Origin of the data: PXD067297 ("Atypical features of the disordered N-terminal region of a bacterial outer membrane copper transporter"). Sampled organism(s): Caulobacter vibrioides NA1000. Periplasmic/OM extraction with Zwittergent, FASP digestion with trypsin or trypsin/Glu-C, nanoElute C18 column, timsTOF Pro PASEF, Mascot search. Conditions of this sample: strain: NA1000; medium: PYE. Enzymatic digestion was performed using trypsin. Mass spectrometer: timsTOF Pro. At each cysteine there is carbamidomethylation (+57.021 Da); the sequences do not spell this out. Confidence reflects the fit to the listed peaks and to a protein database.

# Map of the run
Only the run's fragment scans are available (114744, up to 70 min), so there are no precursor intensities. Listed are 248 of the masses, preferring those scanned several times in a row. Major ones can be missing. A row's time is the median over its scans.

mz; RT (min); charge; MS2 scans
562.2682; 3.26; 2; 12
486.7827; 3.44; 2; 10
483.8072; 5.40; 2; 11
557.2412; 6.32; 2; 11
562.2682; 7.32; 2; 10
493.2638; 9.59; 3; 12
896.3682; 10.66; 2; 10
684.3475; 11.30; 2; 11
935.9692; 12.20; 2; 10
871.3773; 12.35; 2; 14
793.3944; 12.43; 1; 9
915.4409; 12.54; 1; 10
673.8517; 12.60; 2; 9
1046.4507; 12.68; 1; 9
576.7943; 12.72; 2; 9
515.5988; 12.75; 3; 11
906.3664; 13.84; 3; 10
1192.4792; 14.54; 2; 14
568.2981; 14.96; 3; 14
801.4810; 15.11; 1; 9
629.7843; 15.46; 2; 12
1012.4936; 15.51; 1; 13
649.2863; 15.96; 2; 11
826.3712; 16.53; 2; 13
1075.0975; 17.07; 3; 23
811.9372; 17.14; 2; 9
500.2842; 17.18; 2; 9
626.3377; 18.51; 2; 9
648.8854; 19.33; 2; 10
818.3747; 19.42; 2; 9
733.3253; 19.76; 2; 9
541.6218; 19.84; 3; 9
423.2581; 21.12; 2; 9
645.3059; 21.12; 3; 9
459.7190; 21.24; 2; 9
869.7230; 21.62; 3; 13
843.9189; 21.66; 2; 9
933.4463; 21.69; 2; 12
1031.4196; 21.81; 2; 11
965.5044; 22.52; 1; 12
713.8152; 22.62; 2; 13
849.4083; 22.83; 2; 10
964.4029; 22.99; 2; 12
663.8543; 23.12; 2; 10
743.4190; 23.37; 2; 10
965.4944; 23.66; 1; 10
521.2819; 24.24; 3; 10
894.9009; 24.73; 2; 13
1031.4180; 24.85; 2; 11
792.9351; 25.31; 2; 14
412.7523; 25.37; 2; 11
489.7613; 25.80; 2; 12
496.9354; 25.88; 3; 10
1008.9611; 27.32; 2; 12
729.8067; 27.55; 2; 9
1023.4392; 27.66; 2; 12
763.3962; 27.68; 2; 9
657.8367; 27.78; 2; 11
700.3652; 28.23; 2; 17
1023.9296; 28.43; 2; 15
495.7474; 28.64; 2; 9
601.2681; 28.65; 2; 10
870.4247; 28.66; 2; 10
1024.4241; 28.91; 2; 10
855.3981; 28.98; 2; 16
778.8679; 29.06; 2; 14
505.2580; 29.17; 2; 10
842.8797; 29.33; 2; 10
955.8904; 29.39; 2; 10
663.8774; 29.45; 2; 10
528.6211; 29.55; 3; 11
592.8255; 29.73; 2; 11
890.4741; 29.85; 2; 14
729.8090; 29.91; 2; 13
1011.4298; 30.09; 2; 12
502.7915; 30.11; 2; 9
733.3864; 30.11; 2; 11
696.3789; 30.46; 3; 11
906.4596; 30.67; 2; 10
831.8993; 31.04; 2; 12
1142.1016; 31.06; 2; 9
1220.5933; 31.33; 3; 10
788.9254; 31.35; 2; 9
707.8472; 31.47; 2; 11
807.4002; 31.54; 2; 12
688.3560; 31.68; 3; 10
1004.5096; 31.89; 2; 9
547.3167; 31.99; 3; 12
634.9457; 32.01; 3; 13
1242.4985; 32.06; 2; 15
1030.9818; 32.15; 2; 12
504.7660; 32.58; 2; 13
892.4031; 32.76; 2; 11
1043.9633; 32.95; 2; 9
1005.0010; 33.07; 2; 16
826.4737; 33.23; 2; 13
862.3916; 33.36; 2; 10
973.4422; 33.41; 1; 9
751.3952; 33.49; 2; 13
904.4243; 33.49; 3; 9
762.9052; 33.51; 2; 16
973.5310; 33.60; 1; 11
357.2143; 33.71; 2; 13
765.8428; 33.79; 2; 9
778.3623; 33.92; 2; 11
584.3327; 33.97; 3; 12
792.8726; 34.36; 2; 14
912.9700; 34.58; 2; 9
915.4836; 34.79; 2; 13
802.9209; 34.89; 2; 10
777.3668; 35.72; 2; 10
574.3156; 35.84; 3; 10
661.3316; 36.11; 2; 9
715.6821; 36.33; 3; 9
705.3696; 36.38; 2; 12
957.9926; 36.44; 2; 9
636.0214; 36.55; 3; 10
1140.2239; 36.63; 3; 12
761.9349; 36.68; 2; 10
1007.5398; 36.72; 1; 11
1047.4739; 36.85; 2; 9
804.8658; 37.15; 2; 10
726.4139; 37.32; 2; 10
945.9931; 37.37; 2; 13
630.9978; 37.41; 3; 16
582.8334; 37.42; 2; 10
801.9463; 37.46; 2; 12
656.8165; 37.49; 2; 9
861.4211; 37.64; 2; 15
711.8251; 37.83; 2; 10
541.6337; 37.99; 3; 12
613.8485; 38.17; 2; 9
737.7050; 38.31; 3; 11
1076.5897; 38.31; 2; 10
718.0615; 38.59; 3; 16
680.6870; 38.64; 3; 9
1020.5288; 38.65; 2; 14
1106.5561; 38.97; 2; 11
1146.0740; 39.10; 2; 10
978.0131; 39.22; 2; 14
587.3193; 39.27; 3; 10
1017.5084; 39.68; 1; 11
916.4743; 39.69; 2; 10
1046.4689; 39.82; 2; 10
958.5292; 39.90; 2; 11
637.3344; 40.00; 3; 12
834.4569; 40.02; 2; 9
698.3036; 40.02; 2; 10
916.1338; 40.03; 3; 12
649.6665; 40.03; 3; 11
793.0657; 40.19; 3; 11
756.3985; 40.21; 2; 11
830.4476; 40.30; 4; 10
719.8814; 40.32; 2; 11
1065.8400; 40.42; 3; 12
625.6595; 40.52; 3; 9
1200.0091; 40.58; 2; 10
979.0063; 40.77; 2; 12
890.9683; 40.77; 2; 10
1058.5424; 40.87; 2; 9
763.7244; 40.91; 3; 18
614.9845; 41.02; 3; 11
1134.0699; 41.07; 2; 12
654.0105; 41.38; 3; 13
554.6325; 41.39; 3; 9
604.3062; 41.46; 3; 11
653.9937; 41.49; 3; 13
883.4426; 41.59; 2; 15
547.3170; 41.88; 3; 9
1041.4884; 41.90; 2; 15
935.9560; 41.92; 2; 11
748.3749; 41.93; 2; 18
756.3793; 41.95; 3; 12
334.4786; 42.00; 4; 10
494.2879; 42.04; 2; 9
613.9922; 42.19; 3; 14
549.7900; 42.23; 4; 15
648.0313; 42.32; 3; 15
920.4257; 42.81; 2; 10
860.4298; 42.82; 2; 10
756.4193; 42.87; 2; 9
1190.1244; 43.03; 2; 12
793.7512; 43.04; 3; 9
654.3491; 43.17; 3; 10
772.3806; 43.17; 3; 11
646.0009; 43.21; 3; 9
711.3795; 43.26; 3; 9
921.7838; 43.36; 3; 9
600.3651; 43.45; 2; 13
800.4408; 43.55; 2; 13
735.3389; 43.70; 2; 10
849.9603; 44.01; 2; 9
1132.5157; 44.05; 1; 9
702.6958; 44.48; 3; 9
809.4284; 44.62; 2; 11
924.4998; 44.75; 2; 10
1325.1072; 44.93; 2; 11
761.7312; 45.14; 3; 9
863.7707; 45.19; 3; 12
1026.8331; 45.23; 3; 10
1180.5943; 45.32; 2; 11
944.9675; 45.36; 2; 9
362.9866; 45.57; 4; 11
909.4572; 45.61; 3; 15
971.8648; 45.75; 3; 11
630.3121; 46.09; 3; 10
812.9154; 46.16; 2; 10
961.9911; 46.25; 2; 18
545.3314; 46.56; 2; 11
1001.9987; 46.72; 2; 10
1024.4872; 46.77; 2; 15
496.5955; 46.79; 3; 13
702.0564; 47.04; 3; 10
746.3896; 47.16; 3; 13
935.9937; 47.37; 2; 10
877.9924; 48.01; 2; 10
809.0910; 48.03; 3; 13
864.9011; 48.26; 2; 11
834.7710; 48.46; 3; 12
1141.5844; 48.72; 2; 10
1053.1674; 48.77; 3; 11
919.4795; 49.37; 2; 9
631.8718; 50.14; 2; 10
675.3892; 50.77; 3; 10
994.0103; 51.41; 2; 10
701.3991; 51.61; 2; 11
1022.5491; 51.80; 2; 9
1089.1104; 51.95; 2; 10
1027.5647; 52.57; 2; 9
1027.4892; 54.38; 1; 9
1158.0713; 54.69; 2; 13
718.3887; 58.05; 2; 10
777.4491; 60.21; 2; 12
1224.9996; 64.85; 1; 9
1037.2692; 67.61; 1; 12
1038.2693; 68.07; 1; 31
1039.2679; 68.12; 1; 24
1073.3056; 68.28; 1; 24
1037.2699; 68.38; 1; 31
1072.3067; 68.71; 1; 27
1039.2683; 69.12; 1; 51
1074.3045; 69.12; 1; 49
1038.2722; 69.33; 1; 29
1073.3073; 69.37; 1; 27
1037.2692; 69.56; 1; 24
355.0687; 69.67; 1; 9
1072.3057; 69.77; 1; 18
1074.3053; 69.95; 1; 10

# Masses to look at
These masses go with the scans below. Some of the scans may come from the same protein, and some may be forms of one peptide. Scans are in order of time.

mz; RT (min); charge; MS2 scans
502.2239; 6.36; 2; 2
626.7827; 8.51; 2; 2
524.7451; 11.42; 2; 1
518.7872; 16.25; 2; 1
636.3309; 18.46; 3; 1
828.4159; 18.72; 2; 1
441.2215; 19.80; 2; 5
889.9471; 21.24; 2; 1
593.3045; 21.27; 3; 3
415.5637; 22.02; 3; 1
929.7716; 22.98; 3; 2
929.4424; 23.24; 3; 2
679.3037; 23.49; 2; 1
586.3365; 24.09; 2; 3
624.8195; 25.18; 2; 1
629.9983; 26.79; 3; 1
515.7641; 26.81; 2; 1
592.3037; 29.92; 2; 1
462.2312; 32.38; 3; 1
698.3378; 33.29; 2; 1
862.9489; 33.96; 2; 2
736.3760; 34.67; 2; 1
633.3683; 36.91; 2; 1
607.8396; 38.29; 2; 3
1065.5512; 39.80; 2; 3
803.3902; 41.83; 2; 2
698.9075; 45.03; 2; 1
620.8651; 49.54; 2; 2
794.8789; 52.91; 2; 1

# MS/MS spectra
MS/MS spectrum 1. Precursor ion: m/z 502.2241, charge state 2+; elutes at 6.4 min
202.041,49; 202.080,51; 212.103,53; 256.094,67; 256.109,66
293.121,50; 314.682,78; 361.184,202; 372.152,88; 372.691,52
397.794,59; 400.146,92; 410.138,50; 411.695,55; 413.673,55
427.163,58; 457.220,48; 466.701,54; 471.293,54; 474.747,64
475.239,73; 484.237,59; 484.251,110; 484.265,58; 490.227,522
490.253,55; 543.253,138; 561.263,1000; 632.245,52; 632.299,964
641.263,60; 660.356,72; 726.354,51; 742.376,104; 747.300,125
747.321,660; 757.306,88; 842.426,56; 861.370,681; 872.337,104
Interpreted peaks: 361.184 is y3 +DAR | 490.227 is y4 +E | 561.263 is y5 +A | 632.299 is y6 +A | 747.321 is y7 +D | 861.370 is y8 +N | 466.701 is y9++ +A | 372.152 is b4 | 543.253 is y5-H2O
Candidate: AANDAAEDAR, probability 99%
Source protein: Methyl-accepting chemotaxis protein (CCNA_02940, A0A0H3CDH7)

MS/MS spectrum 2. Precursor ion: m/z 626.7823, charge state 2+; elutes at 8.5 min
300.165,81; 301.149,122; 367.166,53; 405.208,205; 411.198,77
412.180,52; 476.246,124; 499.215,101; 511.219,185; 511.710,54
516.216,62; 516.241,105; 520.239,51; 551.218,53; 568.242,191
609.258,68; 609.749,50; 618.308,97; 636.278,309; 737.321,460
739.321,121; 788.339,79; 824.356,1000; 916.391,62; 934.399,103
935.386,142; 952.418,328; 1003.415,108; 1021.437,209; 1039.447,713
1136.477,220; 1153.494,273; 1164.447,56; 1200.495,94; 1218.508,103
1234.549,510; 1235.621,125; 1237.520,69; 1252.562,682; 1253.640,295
Interpreted peaks: 405.208 is y3 +TER | 476.246 is y4 +A | 636.278 is y5 +C | 737.321 is y6 +T | 824.356 is y7 +S | 952.418 is y8 +Q | 1039.447 is y9 +S | 1153.494 is y10 +N | 301.149 is b3 +VNS | 516.241 is b5 +QS | 934.399 is y8-H2O | 935.386 is y8-NH3 | 1021.437 is y9-H2O | 511.219 is y9-H2O++ | 511.710 is y9-NH3++ | 1136.477 is y10-NH3 | 568.242 is y10-H2O++ | 411.198 is b4-H2O | 412.180 is b4-NH3 | 499.215 is b5-NH3 | 1252.562 is p
Candidate: VNSQSTCATER, probability 99%
Source protein: TadG/vWA-family protein CpaL (cpaL, A0A0H3C404)

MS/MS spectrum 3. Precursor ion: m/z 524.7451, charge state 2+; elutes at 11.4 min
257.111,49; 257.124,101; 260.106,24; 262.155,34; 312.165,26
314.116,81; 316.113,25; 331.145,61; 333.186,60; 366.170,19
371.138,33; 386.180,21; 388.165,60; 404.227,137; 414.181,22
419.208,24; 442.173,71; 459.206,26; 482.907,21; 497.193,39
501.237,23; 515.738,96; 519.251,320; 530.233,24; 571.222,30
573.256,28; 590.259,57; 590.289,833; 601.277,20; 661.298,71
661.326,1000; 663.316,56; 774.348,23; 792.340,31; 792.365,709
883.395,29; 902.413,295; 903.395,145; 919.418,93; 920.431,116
Interpreted peaks: 262.155 is y2 +SR | 333.186 is y3 +A | 404.227 is y4 +A | 519.251 is y5 +D | 590.289 is y6 +A | 661.326 is y7 +A | 792.365 is y8 +M | 920.431 is y9 +Q | 257.124 is b3 +GAQ | 388.165 is b4 +M | 459.206 is b5 +A | 530.233 is b6 +A | 501.237 is y5-H2O | 573.256 is y6-NH3 | 774.348 is y8-H2O | 902.413 is y9-H2O | 903.395 is y9-NH3 | 371.138 is b4-NH3 | 442.173 is b5-NH3 | 515.738 is p-H2O++ | 260.106 is internal QM | 331.145 is internal AQM
Candidate: GAQMAADAASR, probability 99%
Source protein: Transcriptional regulatory protein FlbD (flbD, P17899)

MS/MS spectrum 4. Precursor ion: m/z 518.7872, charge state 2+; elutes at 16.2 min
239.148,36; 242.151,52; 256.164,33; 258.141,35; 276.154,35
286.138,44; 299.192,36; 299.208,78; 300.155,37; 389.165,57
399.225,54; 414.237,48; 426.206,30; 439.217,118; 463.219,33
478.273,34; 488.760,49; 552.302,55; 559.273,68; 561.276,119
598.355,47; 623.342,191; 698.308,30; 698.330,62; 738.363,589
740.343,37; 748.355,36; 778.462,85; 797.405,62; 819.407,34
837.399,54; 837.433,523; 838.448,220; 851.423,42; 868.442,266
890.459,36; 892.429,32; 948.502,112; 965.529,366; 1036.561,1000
Interpreted peaks: 276.154 is y2 +EK | 439.217 is y3 +Y | 552.302 is y4 +L | 623.342 is y5 +A | 738.363 is y6 +D | 837.433 is y7 +V | 965.529 is y8 +K | 299.208 is b3 +AKV | 414.237 is b4 +D | 598.355 is b6 +AL | 890.459 is b8 +YE | 258.141 is y2-H2O | 948.502 is y8-NH3 | 1036.561 is p | 286.138 is internal VDA | 300.155 is internal DAL | 399.225 is internal VDAL | 463.219 is internal DALY
Candidate: AKVDALYEK, probability 99%
Source protein: Glyoxalase family protein (CCNA_01038, A0A0H3C765)

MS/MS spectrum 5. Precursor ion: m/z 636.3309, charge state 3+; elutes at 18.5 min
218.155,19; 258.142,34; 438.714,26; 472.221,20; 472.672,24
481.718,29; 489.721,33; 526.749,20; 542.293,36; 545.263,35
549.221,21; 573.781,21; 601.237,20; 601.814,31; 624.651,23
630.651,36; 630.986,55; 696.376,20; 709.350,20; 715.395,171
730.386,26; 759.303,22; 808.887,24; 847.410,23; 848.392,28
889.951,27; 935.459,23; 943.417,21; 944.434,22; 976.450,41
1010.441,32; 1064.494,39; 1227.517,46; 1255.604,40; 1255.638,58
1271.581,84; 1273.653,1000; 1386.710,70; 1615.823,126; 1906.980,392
Interpreted peaks: 715.395 is y7 | 1386.710 is y13 | 1615.823 is y16 +SAA | 889.951 is y17++ +Y | 935.459 is b9 | 1064.494 is b10 +E | 542.293 is y10-H2O++ | 630.651 is p-NH3+++ | 1906.980 is p | 630.986 is p-NH3+++ M+1
Candidate: KYSAAN[+0.9840]GIEEKPISAEAK, probability 75%; or something unlisted, probability 25%
Source protein: Transcriptional regulatory protein FlbD (flbD, P17899), if the peptide is right

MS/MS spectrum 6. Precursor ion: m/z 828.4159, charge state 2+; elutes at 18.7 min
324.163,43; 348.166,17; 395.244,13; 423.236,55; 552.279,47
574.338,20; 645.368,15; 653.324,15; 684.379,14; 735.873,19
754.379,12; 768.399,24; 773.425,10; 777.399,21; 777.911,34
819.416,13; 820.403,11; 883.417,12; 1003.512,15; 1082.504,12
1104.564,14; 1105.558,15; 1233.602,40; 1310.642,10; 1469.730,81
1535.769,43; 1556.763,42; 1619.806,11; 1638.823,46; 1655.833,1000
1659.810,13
Interpreted peaks: 574.338 is y5 | 645.368 is y6 +A | 773.425 is y7 +Q | 1003.512 is y9 +TE | 1104.564 is y10 +T | 1233.602 is y11 +E | 1469.730 is y13 +HV | 1556.763 is y14 +S | 324.163 is b3 +VSH | 423.236 is b4 +V | 552.279 is b5 +E | 653.324 is b6 +T | 754.379 is b7 +T | 883.417 is b8 +E | 1082.504 is b10 +QA | 819.416 is p-H2O++ | 1655.833 is p | 1105.558 is y10 M+1
Candidate: VSHVETTEQATNALR, probability 99%
Source protein: Transcriptional regulatory protein FlbD (flbD, P17899)

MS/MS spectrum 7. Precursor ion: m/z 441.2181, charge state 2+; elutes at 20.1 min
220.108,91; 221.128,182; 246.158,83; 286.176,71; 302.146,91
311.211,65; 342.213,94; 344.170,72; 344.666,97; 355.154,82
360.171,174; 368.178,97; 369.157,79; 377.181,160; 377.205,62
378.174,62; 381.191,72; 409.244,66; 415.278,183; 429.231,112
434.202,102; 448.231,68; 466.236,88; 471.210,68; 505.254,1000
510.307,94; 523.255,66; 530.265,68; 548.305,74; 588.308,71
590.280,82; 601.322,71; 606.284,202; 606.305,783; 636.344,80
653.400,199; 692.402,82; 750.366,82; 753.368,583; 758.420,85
Interpreted peaks: 246.158 is y2 +AR | 448.231 is y4 +AM | 505.254 is y5 +G | 606.305 is y6 +T | 753.368 is y7 +F | 377.181 is b4 | 434.202 is b5 +G | 360.171 is y3-NH3
Candidate: GAFTGAMAR, probability 99%
Source protein: Transcriptional regulatory protein FlbD (flbD, P17899)

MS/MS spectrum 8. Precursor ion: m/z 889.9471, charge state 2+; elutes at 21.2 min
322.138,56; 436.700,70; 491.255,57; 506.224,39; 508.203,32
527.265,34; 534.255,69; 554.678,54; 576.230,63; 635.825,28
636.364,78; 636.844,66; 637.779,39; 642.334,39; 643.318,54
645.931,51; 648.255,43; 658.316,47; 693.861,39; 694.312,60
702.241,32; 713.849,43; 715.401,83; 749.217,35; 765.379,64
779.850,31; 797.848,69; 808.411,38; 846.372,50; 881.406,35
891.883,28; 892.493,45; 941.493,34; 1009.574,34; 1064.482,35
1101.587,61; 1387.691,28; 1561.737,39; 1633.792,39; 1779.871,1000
Interpreted peaks: 715.401 is y7 | 1101.587 is y10 +EEK | 693.861 is y13++ +N[+0.9840]GI | 808.411 is y16++ +SAA | 322.138 is b3 +YSA | 508.203 is b5 +AN[+0.9840] | 1064.482 is b10 | 1561.737 is b15
Candidate: YSAAN[+0.9840]GIEEKPISAEAK, probability 80%; or something unlisted, probability 20%
Source protein: Transcriptional regulatory protein FlbD (flbD, P17899), if the peptide is right

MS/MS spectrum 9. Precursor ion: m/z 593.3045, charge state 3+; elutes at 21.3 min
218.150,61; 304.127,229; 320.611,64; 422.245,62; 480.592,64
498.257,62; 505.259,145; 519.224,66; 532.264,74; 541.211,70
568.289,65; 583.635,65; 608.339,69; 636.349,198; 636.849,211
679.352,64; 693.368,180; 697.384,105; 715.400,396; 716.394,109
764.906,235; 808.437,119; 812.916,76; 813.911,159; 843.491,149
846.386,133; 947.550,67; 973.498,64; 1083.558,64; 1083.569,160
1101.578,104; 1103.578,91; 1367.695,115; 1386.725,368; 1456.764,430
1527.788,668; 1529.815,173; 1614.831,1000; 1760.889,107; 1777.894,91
Interpreted peaks: 218.150 is y2 +AK | 505.259 is y5 +SAE | 715.400 is y7 +PI | 843.491 is y8 +K | 422.245 is y8++ | 1101.578 is y10 +EE | 636.349 is y12++ +GI | 693.368 is y13++ +N | 1456.764 is y14 +A | 1527.788 is y15 +A | 1614.831 is y16 +S | 532.264 is b10++ | 697.384 is y7-H2O | 1083.569 is y10-H2O | 1367.695 is y13-H2O | 304.127 is b3-H2O | 1777.894 is p | 498.257 is internal PISAE | 636.849 is y12++ M+1
Candidate: YSAANGIEEKPISAEAK, probability 99%
Source protein: Transcriptional regulatory protein FlbD (flbD, P17899)

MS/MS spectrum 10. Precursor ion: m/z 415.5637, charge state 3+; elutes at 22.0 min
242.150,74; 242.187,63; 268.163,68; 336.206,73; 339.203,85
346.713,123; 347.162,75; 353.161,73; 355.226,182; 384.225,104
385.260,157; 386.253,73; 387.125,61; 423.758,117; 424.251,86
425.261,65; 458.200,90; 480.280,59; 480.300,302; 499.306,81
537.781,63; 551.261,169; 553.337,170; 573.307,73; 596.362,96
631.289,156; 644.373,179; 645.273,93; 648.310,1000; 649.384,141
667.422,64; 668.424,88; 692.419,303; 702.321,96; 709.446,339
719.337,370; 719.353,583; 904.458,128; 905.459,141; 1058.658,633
Interpreted peaks: none
Candidate: unknown

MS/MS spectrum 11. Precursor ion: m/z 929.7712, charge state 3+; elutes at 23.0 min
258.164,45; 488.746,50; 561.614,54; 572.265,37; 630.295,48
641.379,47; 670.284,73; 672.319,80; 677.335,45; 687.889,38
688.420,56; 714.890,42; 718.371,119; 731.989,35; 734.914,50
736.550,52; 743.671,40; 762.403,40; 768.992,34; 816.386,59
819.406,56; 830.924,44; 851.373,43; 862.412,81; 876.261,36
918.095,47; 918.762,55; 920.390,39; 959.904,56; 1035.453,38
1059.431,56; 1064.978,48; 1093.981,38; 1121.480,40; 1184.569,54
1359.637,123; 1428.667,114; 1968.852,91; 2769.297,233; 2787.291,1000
Interpreted peaks: 718.371 is y7 | 819.406 is y8 +T | 1428.667 is y14 | 862.412 is y25+++ | 1359.637 is b13 | 1968.852 is b19 | 1035.453 is b20++ +T | 1121.480 is b22++ +N[+0.9840]G | 1064.978 is y21-NH3++
Candidate: SDPDKVSLNSTNTSSASNYTN[+0.9840]GGTIQK, probability 45%; or something unlisted, probability 55%
Source protein: TadG/vWA-family protein CpaL (cpaL, A0A0H3C404), if the peptide is right

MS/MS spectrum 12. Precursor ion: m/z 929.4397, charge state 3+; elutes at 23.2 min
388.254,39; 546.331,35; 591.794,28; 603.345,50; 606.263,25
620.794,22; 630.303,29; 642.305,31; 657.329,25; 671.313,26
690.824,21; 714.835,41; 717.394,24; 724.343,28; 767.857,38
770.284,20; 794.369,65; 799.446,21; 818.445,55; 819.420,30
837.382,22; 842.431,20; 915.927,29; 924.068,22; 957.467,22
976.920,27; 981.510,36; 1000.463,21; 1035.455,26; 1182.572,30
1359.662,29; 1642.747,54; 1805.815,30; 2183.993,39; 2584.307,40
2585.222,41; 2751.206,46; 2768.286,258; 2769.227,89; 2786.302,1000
Interpreted peaks: 388.254 is y3 +IQK | 546.331 is y5 +GT | 603.345 is y6 +G | 717.394 is y7 +N | 818.445 is y8 +T | 981.510 is y9 +Y | 1182.572 is y11 +SN | 591.794 is y11++ | 1642.747 is y16 | 915.927 is y18++ +ST | 642.305 is b6 | 842.431 is b8 +SL | 1359.662 is b13 | 1805.815 is b18 | 1035.455 is b20++ +YT | 2183.993 is b21 +N | 620.794 is b12-H2O++ | 671.313 is b13-H2O++ | 714.835 is b14-H2O++ | 794.369 is b16-NH3++ | 837.382 is b17-H2O++ | 2786.302 is p
Candidate: SDPDKVSLNSTNTSSASNYTNGGTIQK, probability 90%
Source protein: TadG/vWA-family protein CpaL (cpaL, A0A0H3C404)

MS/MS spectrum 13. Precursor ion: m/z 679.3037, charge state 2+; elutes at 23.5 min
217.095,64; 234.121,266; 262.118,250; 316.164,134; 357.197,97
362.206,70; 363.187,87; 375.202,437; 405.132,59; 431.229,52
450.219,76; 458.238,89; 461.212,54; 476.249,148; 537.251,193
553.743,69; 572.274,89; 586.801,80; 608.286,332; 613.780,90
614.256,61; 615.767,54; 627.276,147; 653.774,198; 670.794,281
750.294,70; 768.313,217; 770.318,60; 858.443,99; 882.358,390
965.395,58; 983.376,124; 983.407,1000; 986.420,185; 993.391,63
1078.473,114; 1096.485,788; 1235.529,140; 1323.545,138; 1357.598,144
Interpreted peaks: 363.187 is y3 +TDK | 450.219 is y4 +S | 537.251 is y5 +S | 608.286 is y6 +A | 768.313 is y7 +C | 882.358 is y8 +N | 983.407 is y9 +T | 262.118 is b2 +NF | 375.202 is b3 +L | 476.249 is b4 +T | 965.395 is y9-H2O | 458.238 is b4-H2O | 572.274 is b5-H2O | 1078.473 is b10-H2O | 234.121 is a2 | 670.794 is p-NH3++ | 1357.598 is p | 362.206 is internal FLT
Candidate: NFLTNCASSTDK, probability 99%
Source protein: TadG/vWA-family protein CpaL (cpaL, A0A0H3C404)

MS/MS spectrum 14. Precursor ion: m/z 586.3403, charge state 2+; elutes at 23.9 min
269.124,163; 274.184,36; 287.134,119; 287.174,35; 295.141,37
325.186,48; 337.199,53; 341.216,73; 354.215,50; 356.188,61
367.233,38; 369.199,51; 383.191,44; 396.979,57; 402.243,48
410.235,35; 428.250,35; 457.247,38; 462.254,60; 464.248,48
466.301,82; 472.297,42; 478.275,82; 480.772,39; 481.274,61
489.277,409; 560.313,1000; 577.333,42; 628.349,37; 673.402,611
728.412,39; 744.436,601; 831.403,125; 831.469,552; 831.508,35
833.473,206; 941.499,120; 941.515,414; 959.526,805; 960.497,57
Interpreted peaks: 274.184 is y2 +VR | 402.243 is y4 +GA | 489.277 is y5 +S | 560.313 is y6 +A | 673.402 is y7 +I | 337.199 is y7++ | 744.436 is y8 +A | 831.469 is y9 +S | 959.526 is y10 +Q | 341.216 is b3 +LVQ | 428.250 is b4 +S | 941.515 is y10-H2O | 410.235 is b4-H2O | 481.274 is b5-H2O | 577.333 is p-H2O++ | 269.124 is internal QSA-H2O | 287.134 is internal QSA
Candidate: LVQSAIASGAVR, probability 99%
Source protein: Uncharacterized protein (CCNA_01660, A0A0H3C752)

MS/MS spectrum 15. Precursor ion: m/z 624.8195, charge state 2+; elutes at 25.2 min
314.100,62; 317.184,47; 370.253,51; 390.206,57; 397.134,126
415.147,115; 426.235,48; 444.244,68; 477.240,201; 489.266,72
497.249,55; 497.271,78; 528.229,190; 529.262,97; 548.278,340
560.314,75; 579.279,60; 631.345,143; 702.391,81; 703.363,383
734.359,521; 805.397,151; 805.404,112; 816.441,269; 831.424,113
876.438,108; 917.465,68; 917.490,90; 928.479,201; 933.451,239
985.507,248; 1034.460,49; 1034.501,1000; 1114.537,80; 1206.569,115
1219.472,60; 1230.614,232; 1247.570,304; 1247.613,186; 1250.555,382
Interpreted peaks: 390.206 is y4 | 477.240 is y5 +S | 548.278 is y6 +A | 734.359 is y7 +W | 805.397 is y8 +A | 876.438 is y9 +A | 933.451 is y10 +G | 1034.501 is y11 +T | 444.244 is b5 | 426.235 is b5-H2O | 497.271 is b6-H2O
Candidate: TITGAAWASGSAR, probability 99%
Source protein: TadG/vWA-family protein CpaL (cpaL, A0A0H3C404)
Likely interfering peptide: DDTTIVDGVGEK (2+), giving 489.266 is y5 | 703.363 is y7 | 816.441 is y8 | 917.490 is y9

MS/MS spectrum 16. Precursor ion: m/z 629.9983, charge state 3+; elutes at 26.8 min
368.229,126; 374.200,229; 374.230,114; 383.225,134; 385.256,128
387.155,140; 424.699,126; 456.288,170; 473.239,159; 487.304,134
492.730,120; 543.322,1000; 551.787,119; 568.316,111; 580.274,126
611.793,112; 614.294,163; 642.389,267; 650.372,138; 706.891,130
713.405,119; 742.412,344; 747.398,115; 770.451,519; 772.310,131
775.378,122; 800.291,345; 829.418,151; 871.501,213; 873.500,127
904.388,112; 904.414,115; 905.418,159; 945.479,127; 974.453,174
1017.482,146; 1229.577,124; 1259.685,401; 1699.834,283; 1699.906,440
Interpreted peaks: 385.256 is y3 +PLR | 456.288 is y4 +A | 543.322 is y5 +S | 642.389 is y6 +V | 770.451 is y8 +GA | 871.501 is y9 +T | 706.891 is y14++ | 742.412 is y15++ +A | 1699.906 is y17 +SE | 904.388 is b9 | 1017.482 is b10 +I | 368.229 is y3-NH3 | 387.155 is b4-H2O | 1229.577 is b13-NH3
Candidate: STSEANKEGITGAVSAPLR, probability 99%
Source protein: Uncharacterized protein (CCNA_01660, A0A0H3C752)

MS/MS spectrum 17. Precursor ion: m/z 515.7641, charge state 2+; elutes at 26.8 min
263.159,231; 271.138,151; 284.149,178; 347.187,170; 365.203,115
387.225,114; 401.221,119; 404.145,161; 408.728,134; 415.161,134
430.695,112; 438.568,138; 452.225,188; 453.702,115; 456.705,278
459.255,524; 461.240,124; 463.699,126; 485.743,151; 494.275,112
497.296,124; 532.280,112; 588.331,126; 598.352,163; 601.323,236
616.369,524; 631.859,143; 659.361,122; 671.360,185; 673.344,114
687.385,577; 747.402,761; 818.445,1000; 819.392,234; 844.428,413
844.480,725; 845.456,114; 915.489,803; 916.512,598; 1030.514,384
Interpreted peaks: 616.369 is y5 | 747.402 is y6 +M | 818.445 is y7 +A | 915.489 is y8 +P | 415.161 is b4 | 598.352 is y5-H2O | 365.203 is y6-H2O++ | 1030.514 is p
Candidate: DPAMEQVIK, probability 98%
Source protein: Transcriptional regulatory protein FlbD (flbD, P17899)

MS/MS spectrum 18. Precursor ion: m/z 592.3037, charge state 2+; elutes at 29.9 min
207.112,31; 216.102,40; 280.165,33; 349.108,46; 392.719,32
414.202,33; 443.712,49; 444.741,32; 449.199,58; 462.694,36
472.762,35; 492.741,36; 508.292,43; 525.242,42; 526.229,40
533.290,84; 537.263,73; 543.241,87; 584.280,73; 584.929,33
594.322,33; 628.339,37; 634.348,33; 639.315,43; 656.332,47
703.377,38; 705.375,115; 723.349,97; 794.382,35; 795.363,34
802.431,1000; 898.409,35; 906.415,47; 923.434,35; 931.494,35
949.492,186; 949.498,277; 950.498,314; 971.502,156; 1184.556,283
Interpreted peaks: 533.290 is y5 | 634.348 is y6 +T | 705.375 is y7 +A | 802.431 is y8 +P | 949.498 is y9 +F | 795.363 is b8 | 392.719 is y8-H2O++ | 931.494 is y9-H2O | 207.112 is a2 | 543.241 is internal PATGSE | 950.498 is y9 M+1
Candidate: AYFPATGSELK, probability 99%
Source protein: TadG/vWA-family protein CpaL (cpaL, A0A0H3C404)

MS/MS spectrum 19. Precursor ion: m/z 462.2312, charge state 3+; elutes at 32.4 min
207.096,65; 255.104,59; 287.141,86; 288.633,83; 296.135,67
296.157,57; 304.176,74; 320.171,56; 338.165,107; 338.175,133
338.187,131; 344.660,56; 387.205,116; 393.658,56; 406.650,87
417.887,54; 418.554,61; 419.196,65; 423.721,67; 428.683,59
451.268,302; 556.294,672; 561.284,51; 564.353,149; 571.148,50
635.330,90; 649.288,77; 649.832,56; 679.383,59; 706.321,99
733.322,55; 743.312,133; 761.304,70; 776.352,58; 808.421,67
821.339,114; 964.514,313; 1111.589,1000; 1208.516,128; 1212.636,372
Interpreted peaks: 338.187 is y2 +YR | 451.268 is y3 +L | 564.353 is y4 +L | 679.383 is y5 +D | 808.421 is y6 +E | 964.514 is y7 +R | 1111.589 is y8 +F | 556.294 is y8++ | 1212.636 is y9 +T | 635.330 is y10++ +G | 706.321 is b6 | 821.339 is b7 +D | 320.171 is y2-H2O | 344.660 is b6-H2O++ | 304.176 is internal FR
Candidate: DGTFREDLLYR, probability 99%
Source protein: Transcriptional regulatory protein FlbD (flbD, P17899)

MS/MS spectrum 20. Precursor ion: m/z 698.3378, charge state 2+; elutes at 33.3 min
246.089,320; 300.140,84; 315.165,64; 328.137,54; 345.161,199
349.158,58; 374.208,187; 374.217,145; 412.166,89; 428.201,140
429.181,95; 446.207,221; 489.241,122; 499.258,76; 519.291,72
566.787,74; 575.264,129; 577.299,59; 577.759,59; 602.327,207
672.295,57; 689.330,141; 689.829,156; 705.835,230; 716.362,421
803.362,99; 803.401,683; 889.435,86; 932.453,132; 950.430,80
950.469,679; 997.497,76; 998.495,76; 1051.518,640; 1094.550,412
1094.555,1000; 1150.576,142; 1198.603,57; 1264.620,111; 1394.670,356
Interpreted peaks: 374.217 is y3 +AQR | 489.241 is y4 +D | 602.327 is y5 +L | 716.362 is y6 +N | 803.401 is y7 +S | 950.469 is y8 +F | 1051.518 is y9 +T | 1150.576 is y10 +V | 1264.620 is y11 +N | 246.089 is b2 +MN | 345.161 is b3 +V | 446.207 is b4 +T | 932.453 is y8-H2O | 566.787 is y10-H2O++ | 328.137 is b3-NH3 | 428.201 is b4-H2O | 429.181 is b4-NH3 | 575.264 is b5-H2O | 889.435 is b8-H2O | 689.330 is p-H2O++ | 689.829 is p-NH3++ | 315.165 is internal NVT
Candidate: MNVTFSNLDAQR, probability 99%
Source protein: Methyl-accepting chemotaxis protein (CCNA_02940, A0A0H3CDH7)

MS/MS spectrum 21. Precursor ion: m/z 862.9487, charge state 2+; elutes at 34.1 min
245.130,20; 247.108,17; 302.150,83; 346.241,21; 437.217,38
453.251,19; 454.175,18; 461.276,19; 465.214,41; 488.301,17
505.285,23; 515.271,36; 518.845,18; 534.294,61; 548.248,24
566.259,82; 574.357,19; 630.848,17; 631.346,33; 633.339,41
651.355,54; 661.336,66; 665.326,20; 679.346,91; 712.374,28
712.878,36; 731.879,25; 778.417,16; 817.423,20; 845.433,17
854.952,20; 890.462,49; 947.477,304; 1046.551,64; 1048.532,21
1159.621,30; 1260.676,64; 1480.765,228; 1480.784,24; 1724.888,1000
Interpreted peaks: 346.241 is y3 +KAK | 461.276 is y4 +D | 574.357 is y5 +L | 890.462 is y8 +SND | 947.477 is y9 +G | 1046.551 is y10 +V | 1159.621 is y11 +L | 1260.676 is y12 +T | 630.848 is y12++ | 712.374 is y13++ +Y | 1480.765 is y14 +G | 245.130 is b2 +MI | 302.150 is b3 +G | 465.214 is b4 +Y | 566.259 is b5 +T | 679.346 is b6 +L | 778.417 is b7 +V | 437.217 is y8-NH3++ | 515.271 is y10-NH3++ | 731.879 is y14-H2O++ | 548.248 is b5-H2O | 661.336 is b6-H2O | 817.423 is b8-H2O | 651.355 is a6 | 1724.888 is p | 712.878 is y13++ M+1
Candidate: MIGYTLVGSNDLDKAK, probability 99%
Source protein: Glyoxalase family protein (CCNA_01038, A0A0H3C765)

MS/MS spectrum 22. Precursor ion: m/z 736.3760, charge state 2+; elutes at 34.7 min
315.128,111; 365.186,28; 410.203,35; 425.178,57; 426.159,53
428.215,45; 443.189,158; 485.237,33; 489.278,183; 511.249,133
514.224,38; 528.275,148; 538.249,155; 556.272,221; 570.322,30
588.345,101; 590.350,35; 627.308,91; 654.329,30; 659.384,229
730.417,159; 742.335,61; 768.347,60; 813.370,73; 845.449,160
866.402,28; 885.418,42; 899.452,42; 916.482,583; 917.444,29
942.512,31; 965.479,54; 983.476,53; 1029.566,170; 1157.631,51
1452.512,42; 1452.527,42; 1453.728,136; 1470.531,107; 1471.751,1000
Interpreted peaks: 489.278 is y4 | 588.345 is y5 +V | 659.384 is y6 +A | 730.417 is y7 +A | 845.449 is y8 +D | 916.482 is y9 +A | 1029.566 is y10 +I | 1157.631 is y11 +Q | 315.128 is b4 | 443.189 is b5 +Q | 556.272 is b6 +I | 627.308 is b7 +A | 742.335 is b8 +D | 813.370 is b9 +A | 983.476 is b11 +AV | 899.452 is y9-NH3 | 425.178 is b5-H2O | 426.159 is b5-NH3 | 866.402 is b10-H2O | 965.479 is b11-H2O | 528.275 is a6 | 1471.751 is p | 428.215 is internal ADQI
Candidate: AGADQIADAAVNLSR, probability 99%
Source protein: Methyl-accepting chemotaxis protein (CCNA_02940, A0A0H3CDH7)

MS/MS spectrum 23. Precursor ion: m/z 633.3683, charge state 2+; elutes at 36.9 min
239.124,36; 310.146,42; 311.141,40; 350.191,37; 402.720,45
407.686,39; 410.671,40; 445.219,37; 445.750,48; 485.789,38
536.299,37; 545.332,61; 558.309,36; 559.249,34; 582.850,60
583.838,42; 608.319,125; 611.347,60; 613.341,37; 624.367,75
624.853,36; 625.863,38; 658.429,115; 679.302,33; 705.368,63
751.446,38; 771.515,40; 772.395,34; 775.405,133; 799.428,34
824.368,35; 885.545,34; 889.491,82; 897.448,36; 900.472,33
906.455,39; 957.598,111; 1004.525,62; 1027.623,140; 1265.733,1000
Interpreted peaks: 545.332 is y5 | 658.429 is y6 +L | 771.515 is y7 +I | 885.545 is y8 +N | 1027.623 is y10 +AA | 582.850 is y11++ +H | 310.146 is b3 +THA | 608.319 is b6 +ANI | 624.367 is p-H2O++ | 624.853 is p-NH3++ | 1265.733 is p
Candidate: THAANILGISIR, probability 99%
Source protein: Transcriptional regulatory protein FlbD (flbD, P17899)

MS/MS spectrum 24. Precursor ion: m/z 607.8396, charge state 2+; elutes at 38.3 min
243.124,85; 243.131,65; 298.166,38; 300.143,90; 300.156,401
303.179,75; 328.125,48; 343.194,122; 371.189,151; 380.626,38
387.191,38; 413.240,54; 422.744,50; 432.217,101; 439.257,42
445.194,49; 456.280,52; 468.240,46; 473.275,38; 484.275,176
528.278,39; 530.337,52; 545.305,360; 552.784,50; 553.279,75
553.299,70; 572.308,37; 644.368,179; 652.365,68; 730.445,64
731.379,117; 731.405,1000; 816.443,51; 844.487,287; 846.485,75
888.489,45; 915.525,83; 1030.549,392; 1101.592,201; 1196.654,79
Interpreted peaks: 303.179 is y2 +QR | 432.217 is y3 +E | 545.305 is y4 +I | 644.368 is y5 +V | 731.405 is y6 +S | 844.487 is y7 +L | 422.744 is y7++ | 915.525 is y8 +A | 1030.549 is y9 +D | 1101.592 is y10 +A | 300.156 is b3 +LAD | 371.189 is b4 +A | 484.275 is b5 +L | 528.278 is y4-NH3 | 553.299 is b6-H2O | 652.365 is b7-H2O | 343.194 is a4 | 456.280 is a5 | 243.131 is internal IE
Candidate: LADALSVIEQR, probability 99%
Source protein: Methyl-accepting chemotaxis protein (CCNA_02940, A0A0H3CDH7)

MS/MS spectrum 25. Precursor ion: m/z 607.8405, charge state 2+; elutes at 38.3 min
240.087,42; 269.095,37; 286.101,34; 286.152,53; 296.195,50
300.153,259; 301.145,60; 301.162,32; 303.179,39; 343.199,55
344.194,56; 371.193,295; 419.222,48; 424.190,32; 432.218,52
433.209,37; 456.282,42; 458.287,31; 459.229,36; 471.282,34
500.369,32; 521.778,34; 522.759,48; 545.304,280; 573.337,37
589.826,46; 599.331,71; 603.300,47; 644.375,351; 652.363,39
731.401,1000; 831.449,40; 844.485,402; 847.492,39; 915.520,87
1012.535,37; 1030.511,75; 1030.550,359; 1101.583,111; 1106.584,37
Same precursor as scan 24 and at about the same time. Recurring here: that scan's y3, y4, y5, y6, y7, y8, y9 and y10.
Interpreted peaks: 303.179 is y2 +QR | 432.218 is y3 +E | 545.304 is y4 +I | 644.375 is y5 +V | 731.401 is y6 +S | 844.485 is y7 +L | 915.520 is y8 +A | 1030.550 is y9 +D | 1101.583 is y10 +A | 300.153 is b3 +LAD | 371.193 is b4 +A | 286.152 is y2-NH3 | 1012.535 is y9-H2O | 652.363 is b7-H2O | 343.199 is a4 | 599.331 is p-NH3++
Candidate: LADALSVIEQR, probability 99%
Source protein: Methyl-accepting chemotaxis protein (CCNA_02940, A0A0H3CDH7)

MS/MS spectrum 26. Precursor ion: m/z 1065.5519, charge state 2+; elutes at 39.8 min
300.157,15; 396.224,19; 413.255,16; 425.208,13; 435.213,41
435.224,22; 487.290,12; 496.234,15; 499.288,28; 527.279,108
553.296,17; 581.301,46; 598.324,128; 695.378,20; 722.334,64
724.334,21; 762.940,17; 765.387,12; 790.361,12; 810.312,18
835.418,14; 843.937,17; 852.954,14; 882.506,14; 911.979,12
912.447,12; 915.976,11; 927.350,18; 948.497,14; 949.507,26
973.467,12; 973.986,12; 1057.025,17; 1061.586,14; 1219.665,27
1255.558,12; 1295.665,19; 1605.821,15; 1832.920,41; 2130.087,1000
Interpreted peaks: 435.224 is y5 | 722.334 is y8 +TGE | 835.418 is y9 +I | 948.497 is y10 +L | 1061.586 is y11 +I | 1219.665 is y13 +AS | 915.976 is y19++ | 300.157 is b3 +LAD | 527.279 is b5 +QV | 598.324 is b6 +A | 695.378 is b7 +P | 1295.665 is b13 | 581.301 is b6-NH3 | 765.387 is b8-NH3 | 499.288 is a5 | 1057.025 is p-NH3++ | 2130.087 is p | 396.224 is internal QVAP
Candidate: LADQVAPSEASILITGESGSGK, probability 90%
Source protein: Transcriptional regulatory protein FlbD (flbD, P17899)

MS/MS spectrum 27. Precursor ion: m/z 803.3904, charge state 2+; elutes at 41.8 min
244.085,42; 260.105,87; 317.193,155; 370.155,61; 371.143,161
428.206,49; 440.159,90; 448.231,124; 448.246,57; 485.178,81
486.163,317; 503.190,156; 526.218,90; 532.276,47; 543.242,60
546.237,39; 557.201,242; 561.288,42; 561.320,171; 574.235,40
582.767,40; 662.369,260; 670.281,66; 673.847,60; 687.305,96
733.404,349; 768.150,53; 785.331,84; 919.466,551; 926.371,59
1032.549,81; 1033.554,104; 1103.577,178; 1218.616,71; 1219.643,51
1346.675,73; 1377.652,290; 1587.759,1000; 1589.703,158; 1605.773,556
Interpreted peaks: 317.193 is y3 +AAR | 448.231 is y4 +M | 561.320 is y5 +L | 662.369 is y6 +T | 733.404 is y7 +A | 919.466 is y9 +DA | 1032.549 is y10 +L | 1103.577 is y11 +A | 1218.616 is y12 +D | 1346.675 is y13 +Q | 673.847 is y13++ | 260.105 is b2 +QM | 503.190 is b4 +QD | 574.235 is b5 +A | 687.305 is b6 +L | 370.155 is b3-H2O | 371.143 is b3-NH3 | 485.178 is b4-H2O | 486.163 is b4-NH3 | 557.201 is b5-NH3 | 670.281 is b6-NH3 | 546.237 is a5 | 1605.773 is p | 1033.554 is y10 M+1
Candidate: QMQDALDAATLMAAR, probability 99%
Source protein: TadG/vWA-family protein CpaL (cpaL, A0A0H3C404)

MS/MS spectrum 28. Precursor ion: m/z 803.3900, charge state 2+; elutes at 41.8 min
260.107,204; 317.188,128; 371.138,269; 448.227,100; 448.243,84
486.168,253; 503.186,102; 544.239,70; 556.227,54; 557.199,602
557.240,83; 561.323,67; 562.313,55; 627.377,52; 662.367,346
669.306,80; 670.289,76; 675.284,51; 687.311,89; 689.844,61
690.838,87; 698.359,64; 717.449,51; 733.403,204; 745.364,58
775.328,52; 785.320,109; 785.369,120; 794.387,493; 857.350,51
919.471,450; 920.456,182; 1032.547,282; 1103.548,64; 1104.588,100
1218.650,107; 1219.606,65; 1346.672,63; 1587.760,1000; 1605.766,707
Same precursor as scan 27 and at about the same time. Shared peaks include scan 27's y3, y4, y5, y6, y7, y9, y10 and y13.
Interpreted peaks: 317.188 is y3 +AAR | 448.227 is y4 +M | 561.323 is y5 +L | 662.367 is y6 +T | 733.403 is y7 +A | 919.471 is y9 +DA | 1032.547 is y10 +L | 1346.672 is y13 +QDA | 260.107 is b2 +QM | 503.186 is b4 +QD | 687.311 is b6 +AL | 371.138 is b3-NH3 | 486.168 is b4-NH3 | 556.227 is b5-H2O | 557.199 is b5-NH3 | 669.306 is b6-H2O | 670.289 is b6-NH3 | 785.320 is b7-NH3 | 794.387 is p-H2O++ | 1605.766 is p
Candidate: QMQDALDAATLMAAR, probability 99%
Source protein: TadG/vWA-family protein CpaL (cpaL, A0A0H3C404)

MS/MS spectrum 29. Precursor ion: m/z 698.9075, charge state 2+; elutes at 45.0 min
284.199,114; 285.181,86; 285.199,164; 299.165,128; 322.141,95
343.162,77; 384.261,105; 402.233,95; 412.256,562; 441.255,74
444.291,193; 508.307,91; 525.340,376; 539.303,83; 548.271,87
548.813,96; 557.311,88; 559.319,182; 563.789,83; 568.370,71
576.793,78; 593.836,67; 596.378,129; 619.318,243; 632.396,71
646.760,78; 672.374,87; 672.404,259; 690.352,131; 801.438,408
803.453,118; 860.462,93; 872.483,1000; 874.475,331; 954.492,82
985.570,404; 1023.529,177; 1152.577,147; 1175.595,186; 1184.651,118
Interpreted peaks: 444.291 is y4 | 559.319 is y5 +D | 672.404 is y6 +I | 801.438 is y7 +E | 872.483 is y8 +A | 985.570 is y9 +I | 557.311 is y10++ +Q | 1184.651 is y11 +A | 284.199 is b3 +IVA | 412.256 is b4 +Q | 525.340 is b5 +I | 596.378 is b6 +A | 508.307 is b5-NH3 | 384.261 is a4
Candidate: IVAQIAEIDGLVR, probability 99%
Source protein: Methyl-accepting chemotaxis protein (CCNA_02940, A0A0H3CDH7)

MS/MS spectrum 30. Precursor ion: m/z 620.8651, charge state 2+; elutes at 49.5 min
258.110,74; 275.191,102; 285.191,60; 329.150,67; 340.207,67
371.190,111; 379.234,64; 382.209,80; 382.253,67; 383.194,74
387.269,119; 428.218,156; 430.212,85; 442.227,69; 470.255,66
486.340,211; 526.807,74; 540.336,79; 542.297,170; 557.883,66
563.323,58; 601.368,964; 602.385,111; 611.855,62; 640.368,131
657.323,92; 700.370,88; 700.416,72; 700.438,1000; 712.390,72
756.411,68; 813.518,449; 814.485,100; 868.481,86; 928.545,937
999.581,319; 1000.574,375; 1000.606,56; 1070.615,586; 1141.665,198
Interpreted peaks: 387.269 is y3 +LVR | 486.340 is y4 +V | 601.368 is y5 +D | 700.438 is y6 +V | 813.518 is y7 +L | 928.545 is y8 +D | 999.581 is y9 +A | 1070.615 is y10 +A | 1141.665 is y11 +A | 428.218 is b5 | 640.368 is b7 +LV | 526.807 is y10-H2O++ | 611.855 is p-H2O++ | 258.110 is internal AAD | 371.190 is internal AADL
Candidate: VAAADLVDVLVR, probability 99%
Source protein: TadG/vWA-family protein CpaL (cpaL, A0A0H3C404)

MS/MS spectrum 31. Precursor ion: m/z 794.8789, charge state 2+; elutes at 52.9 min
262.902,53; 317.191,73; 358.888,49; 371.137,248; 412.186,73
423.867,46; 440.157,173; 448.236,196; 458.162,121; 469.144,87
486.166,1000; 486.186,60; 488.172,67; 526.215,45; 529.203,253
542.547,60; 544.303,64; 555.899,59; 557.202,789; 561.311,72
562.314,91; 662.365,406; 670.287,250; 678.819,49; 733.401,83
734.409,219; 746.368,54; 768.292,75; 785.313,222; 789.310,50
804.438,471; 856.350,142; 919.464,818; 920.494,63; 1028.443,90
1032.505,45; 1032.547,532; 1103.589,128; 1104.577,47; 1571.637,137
Compared with scan 28, the neutral mass is about 17.02 Da lighter. Recurring here: that scan's y3, y4, y5, y6, y7, y9 and y10. Shifted by that mass: that scan's b4 to 486.166, b6 to 670.287.
Interpreted peaks: 317.191 is y3 +AAR | 448.236 is y4 +M | 561.311 is y5 +L | 662.365 is y6 +T | 733.401 is y7 +A | 804.438 is y8 +A | 919.464 is y9 +D | 1032.547 is y10 +L | 1103.589 is y11 +A | 371.137 is b3 +[-17.0265]-QMQ | 486.166 is b4 +D | 557.202 is b5 +A | 670.287 is b6 +L | 785.313 is b7 +D | 856.350 is b8 +A | 1028.443 is b10 +AT | 469.144 is b4-NH3 | 768.292 is b7-NH3 | 529.203 is a5
Candidate: [-17.0265]-QMQDALDAATLMAAR, probability 99%
Source protein: TadG/vWA-family protein CpaL (cpaL, A0A0H3C404)

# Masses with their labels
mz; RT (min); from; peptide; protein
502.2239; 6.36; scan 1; AANDAAEDAR; Methyl-accepting chemotaxis protein (A0A0H3CDH7)
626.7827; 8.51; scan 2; VNSQSTCATER; cpaL
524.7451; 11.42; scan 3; GAQMAADAASR; flbD
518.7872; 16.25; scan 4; AKVDALYEK; Glyoxalase family protein (A0A0H3C765)
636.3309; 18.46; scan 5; KYSAAN[+0.9840]GIEEKPISAEAK (uncertain); flbD, if the peptide is right
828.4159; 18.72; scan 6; VSHVETTEQATNALR; flbD
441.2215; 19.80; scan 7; GAFTGAMAR; flbD
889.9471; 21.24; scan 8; YSAAN[+0.9840]GIEEKPISAEAK (uncertain); flbD, if the peptide is right
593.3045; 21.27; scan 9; YSAANGIEEKPISAEAK; flbD
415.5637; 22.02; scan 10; unknown; -
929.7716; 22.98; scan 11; SDPDKVSLNSTNTSSASNYTN[+0.9840]GGTIQK (only a guess); cpaL, if the peptide is right
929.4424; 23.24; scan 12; SDPDKVSLNSTNTSSASNYTNGGTIQK; cpaL
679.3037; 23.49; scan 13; NFLTNCASSTDK; cpaL
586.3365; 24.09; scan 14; LVQSAIASGAVR; Uncharacterized protein (A0A0H3C752)
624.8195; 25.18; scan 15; TITGAAWASGSAR; cpaL
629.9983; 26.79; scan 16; STSEANKEGITGAVSAPLR; Uncharacterized protein (A0A0H3C752)
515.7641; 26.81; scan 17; DPAMEQVIK; flbD
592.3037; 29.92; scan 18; AYFPATGSELK; cpaL
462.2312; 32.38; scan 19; DGTFREDLLYR; flbD
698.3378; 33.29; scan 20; MNVTFSNLDAQR; Methyl-accepting chemotaxis protein (A0A0H3CDH7)
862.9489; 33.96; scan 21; MIGYTLVGSNDLDKAK; Glyoxalase family protein (A0A0H3C765)
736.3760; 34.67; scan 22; AGADQIADAAVNLSR; Methyl-accepting chemotaxis protein (A0A0H3CDH7)
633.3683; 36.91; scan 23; THAANILGISIR; flbD
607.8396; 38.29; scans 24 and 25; LADALSVIEQR; Methyl-accepting chemotaxis protein (A0A0H3CDH7)
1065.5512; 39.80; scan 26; LADQVAPSEASILITGESGSGK; flbD
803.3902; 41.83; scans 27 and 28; QMQDALDAATLMAAR; cpaL
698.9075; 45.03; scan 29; IVAQIAEIDGLVR; Methyl-accepting chemotaxis protein (A0A0H3CDH7)
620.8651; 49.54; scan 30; VAAADLVDVLVR; cpaL
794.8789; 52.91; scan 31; [-17.0265]-QMQDALDAATLMAAR; cpaL

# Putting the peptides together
- Scans 1, 20, 22, 24, 25 and 29: 5 peptides of Methyl-accepting chemotaxis protein (CCNA_02940, A0A0H3CDH7). These scans cover residues 1-12, 192-201, 267-277, 283-297 and 449-461 of its 534 residues.
- Scans 2, 12, 13, 15, 18, 27, 28, 30 and 31: 7 peptides of TadG/vWA-family protein CpaL (cpaL, A0A0H3C404). These scans cover residues 60-74, 176-187, 224-236, 283-309, 401-411 and 587-609 of its 626 residues. Scan 11 may belong here too.
- Scans 3, 6, 7, 9, 17, 19, 23 and 26: 8 peptides of Transcriptional regulatory protein FlbD (flbD, P17899). These scans cover residues 27-41, 124-154, 195-203, 270-280, 309-325, 380-390 and 417-428 of its 455 residues. Scans 5 and 8 may belong here too.
- Scans 4 and 21: 2 peptides of Glyoxalase family protein (CCNA_01038, A0A0H3C765). These scans cover residues 1-16 and 77-85 of its 129 residues.
- Scans 14 and 16: 2 peptides of Uncharacterized protein (CCNA_01660, A0A0H3C752). These scans cover residues 37-55 and 155-166 of its 230 residues.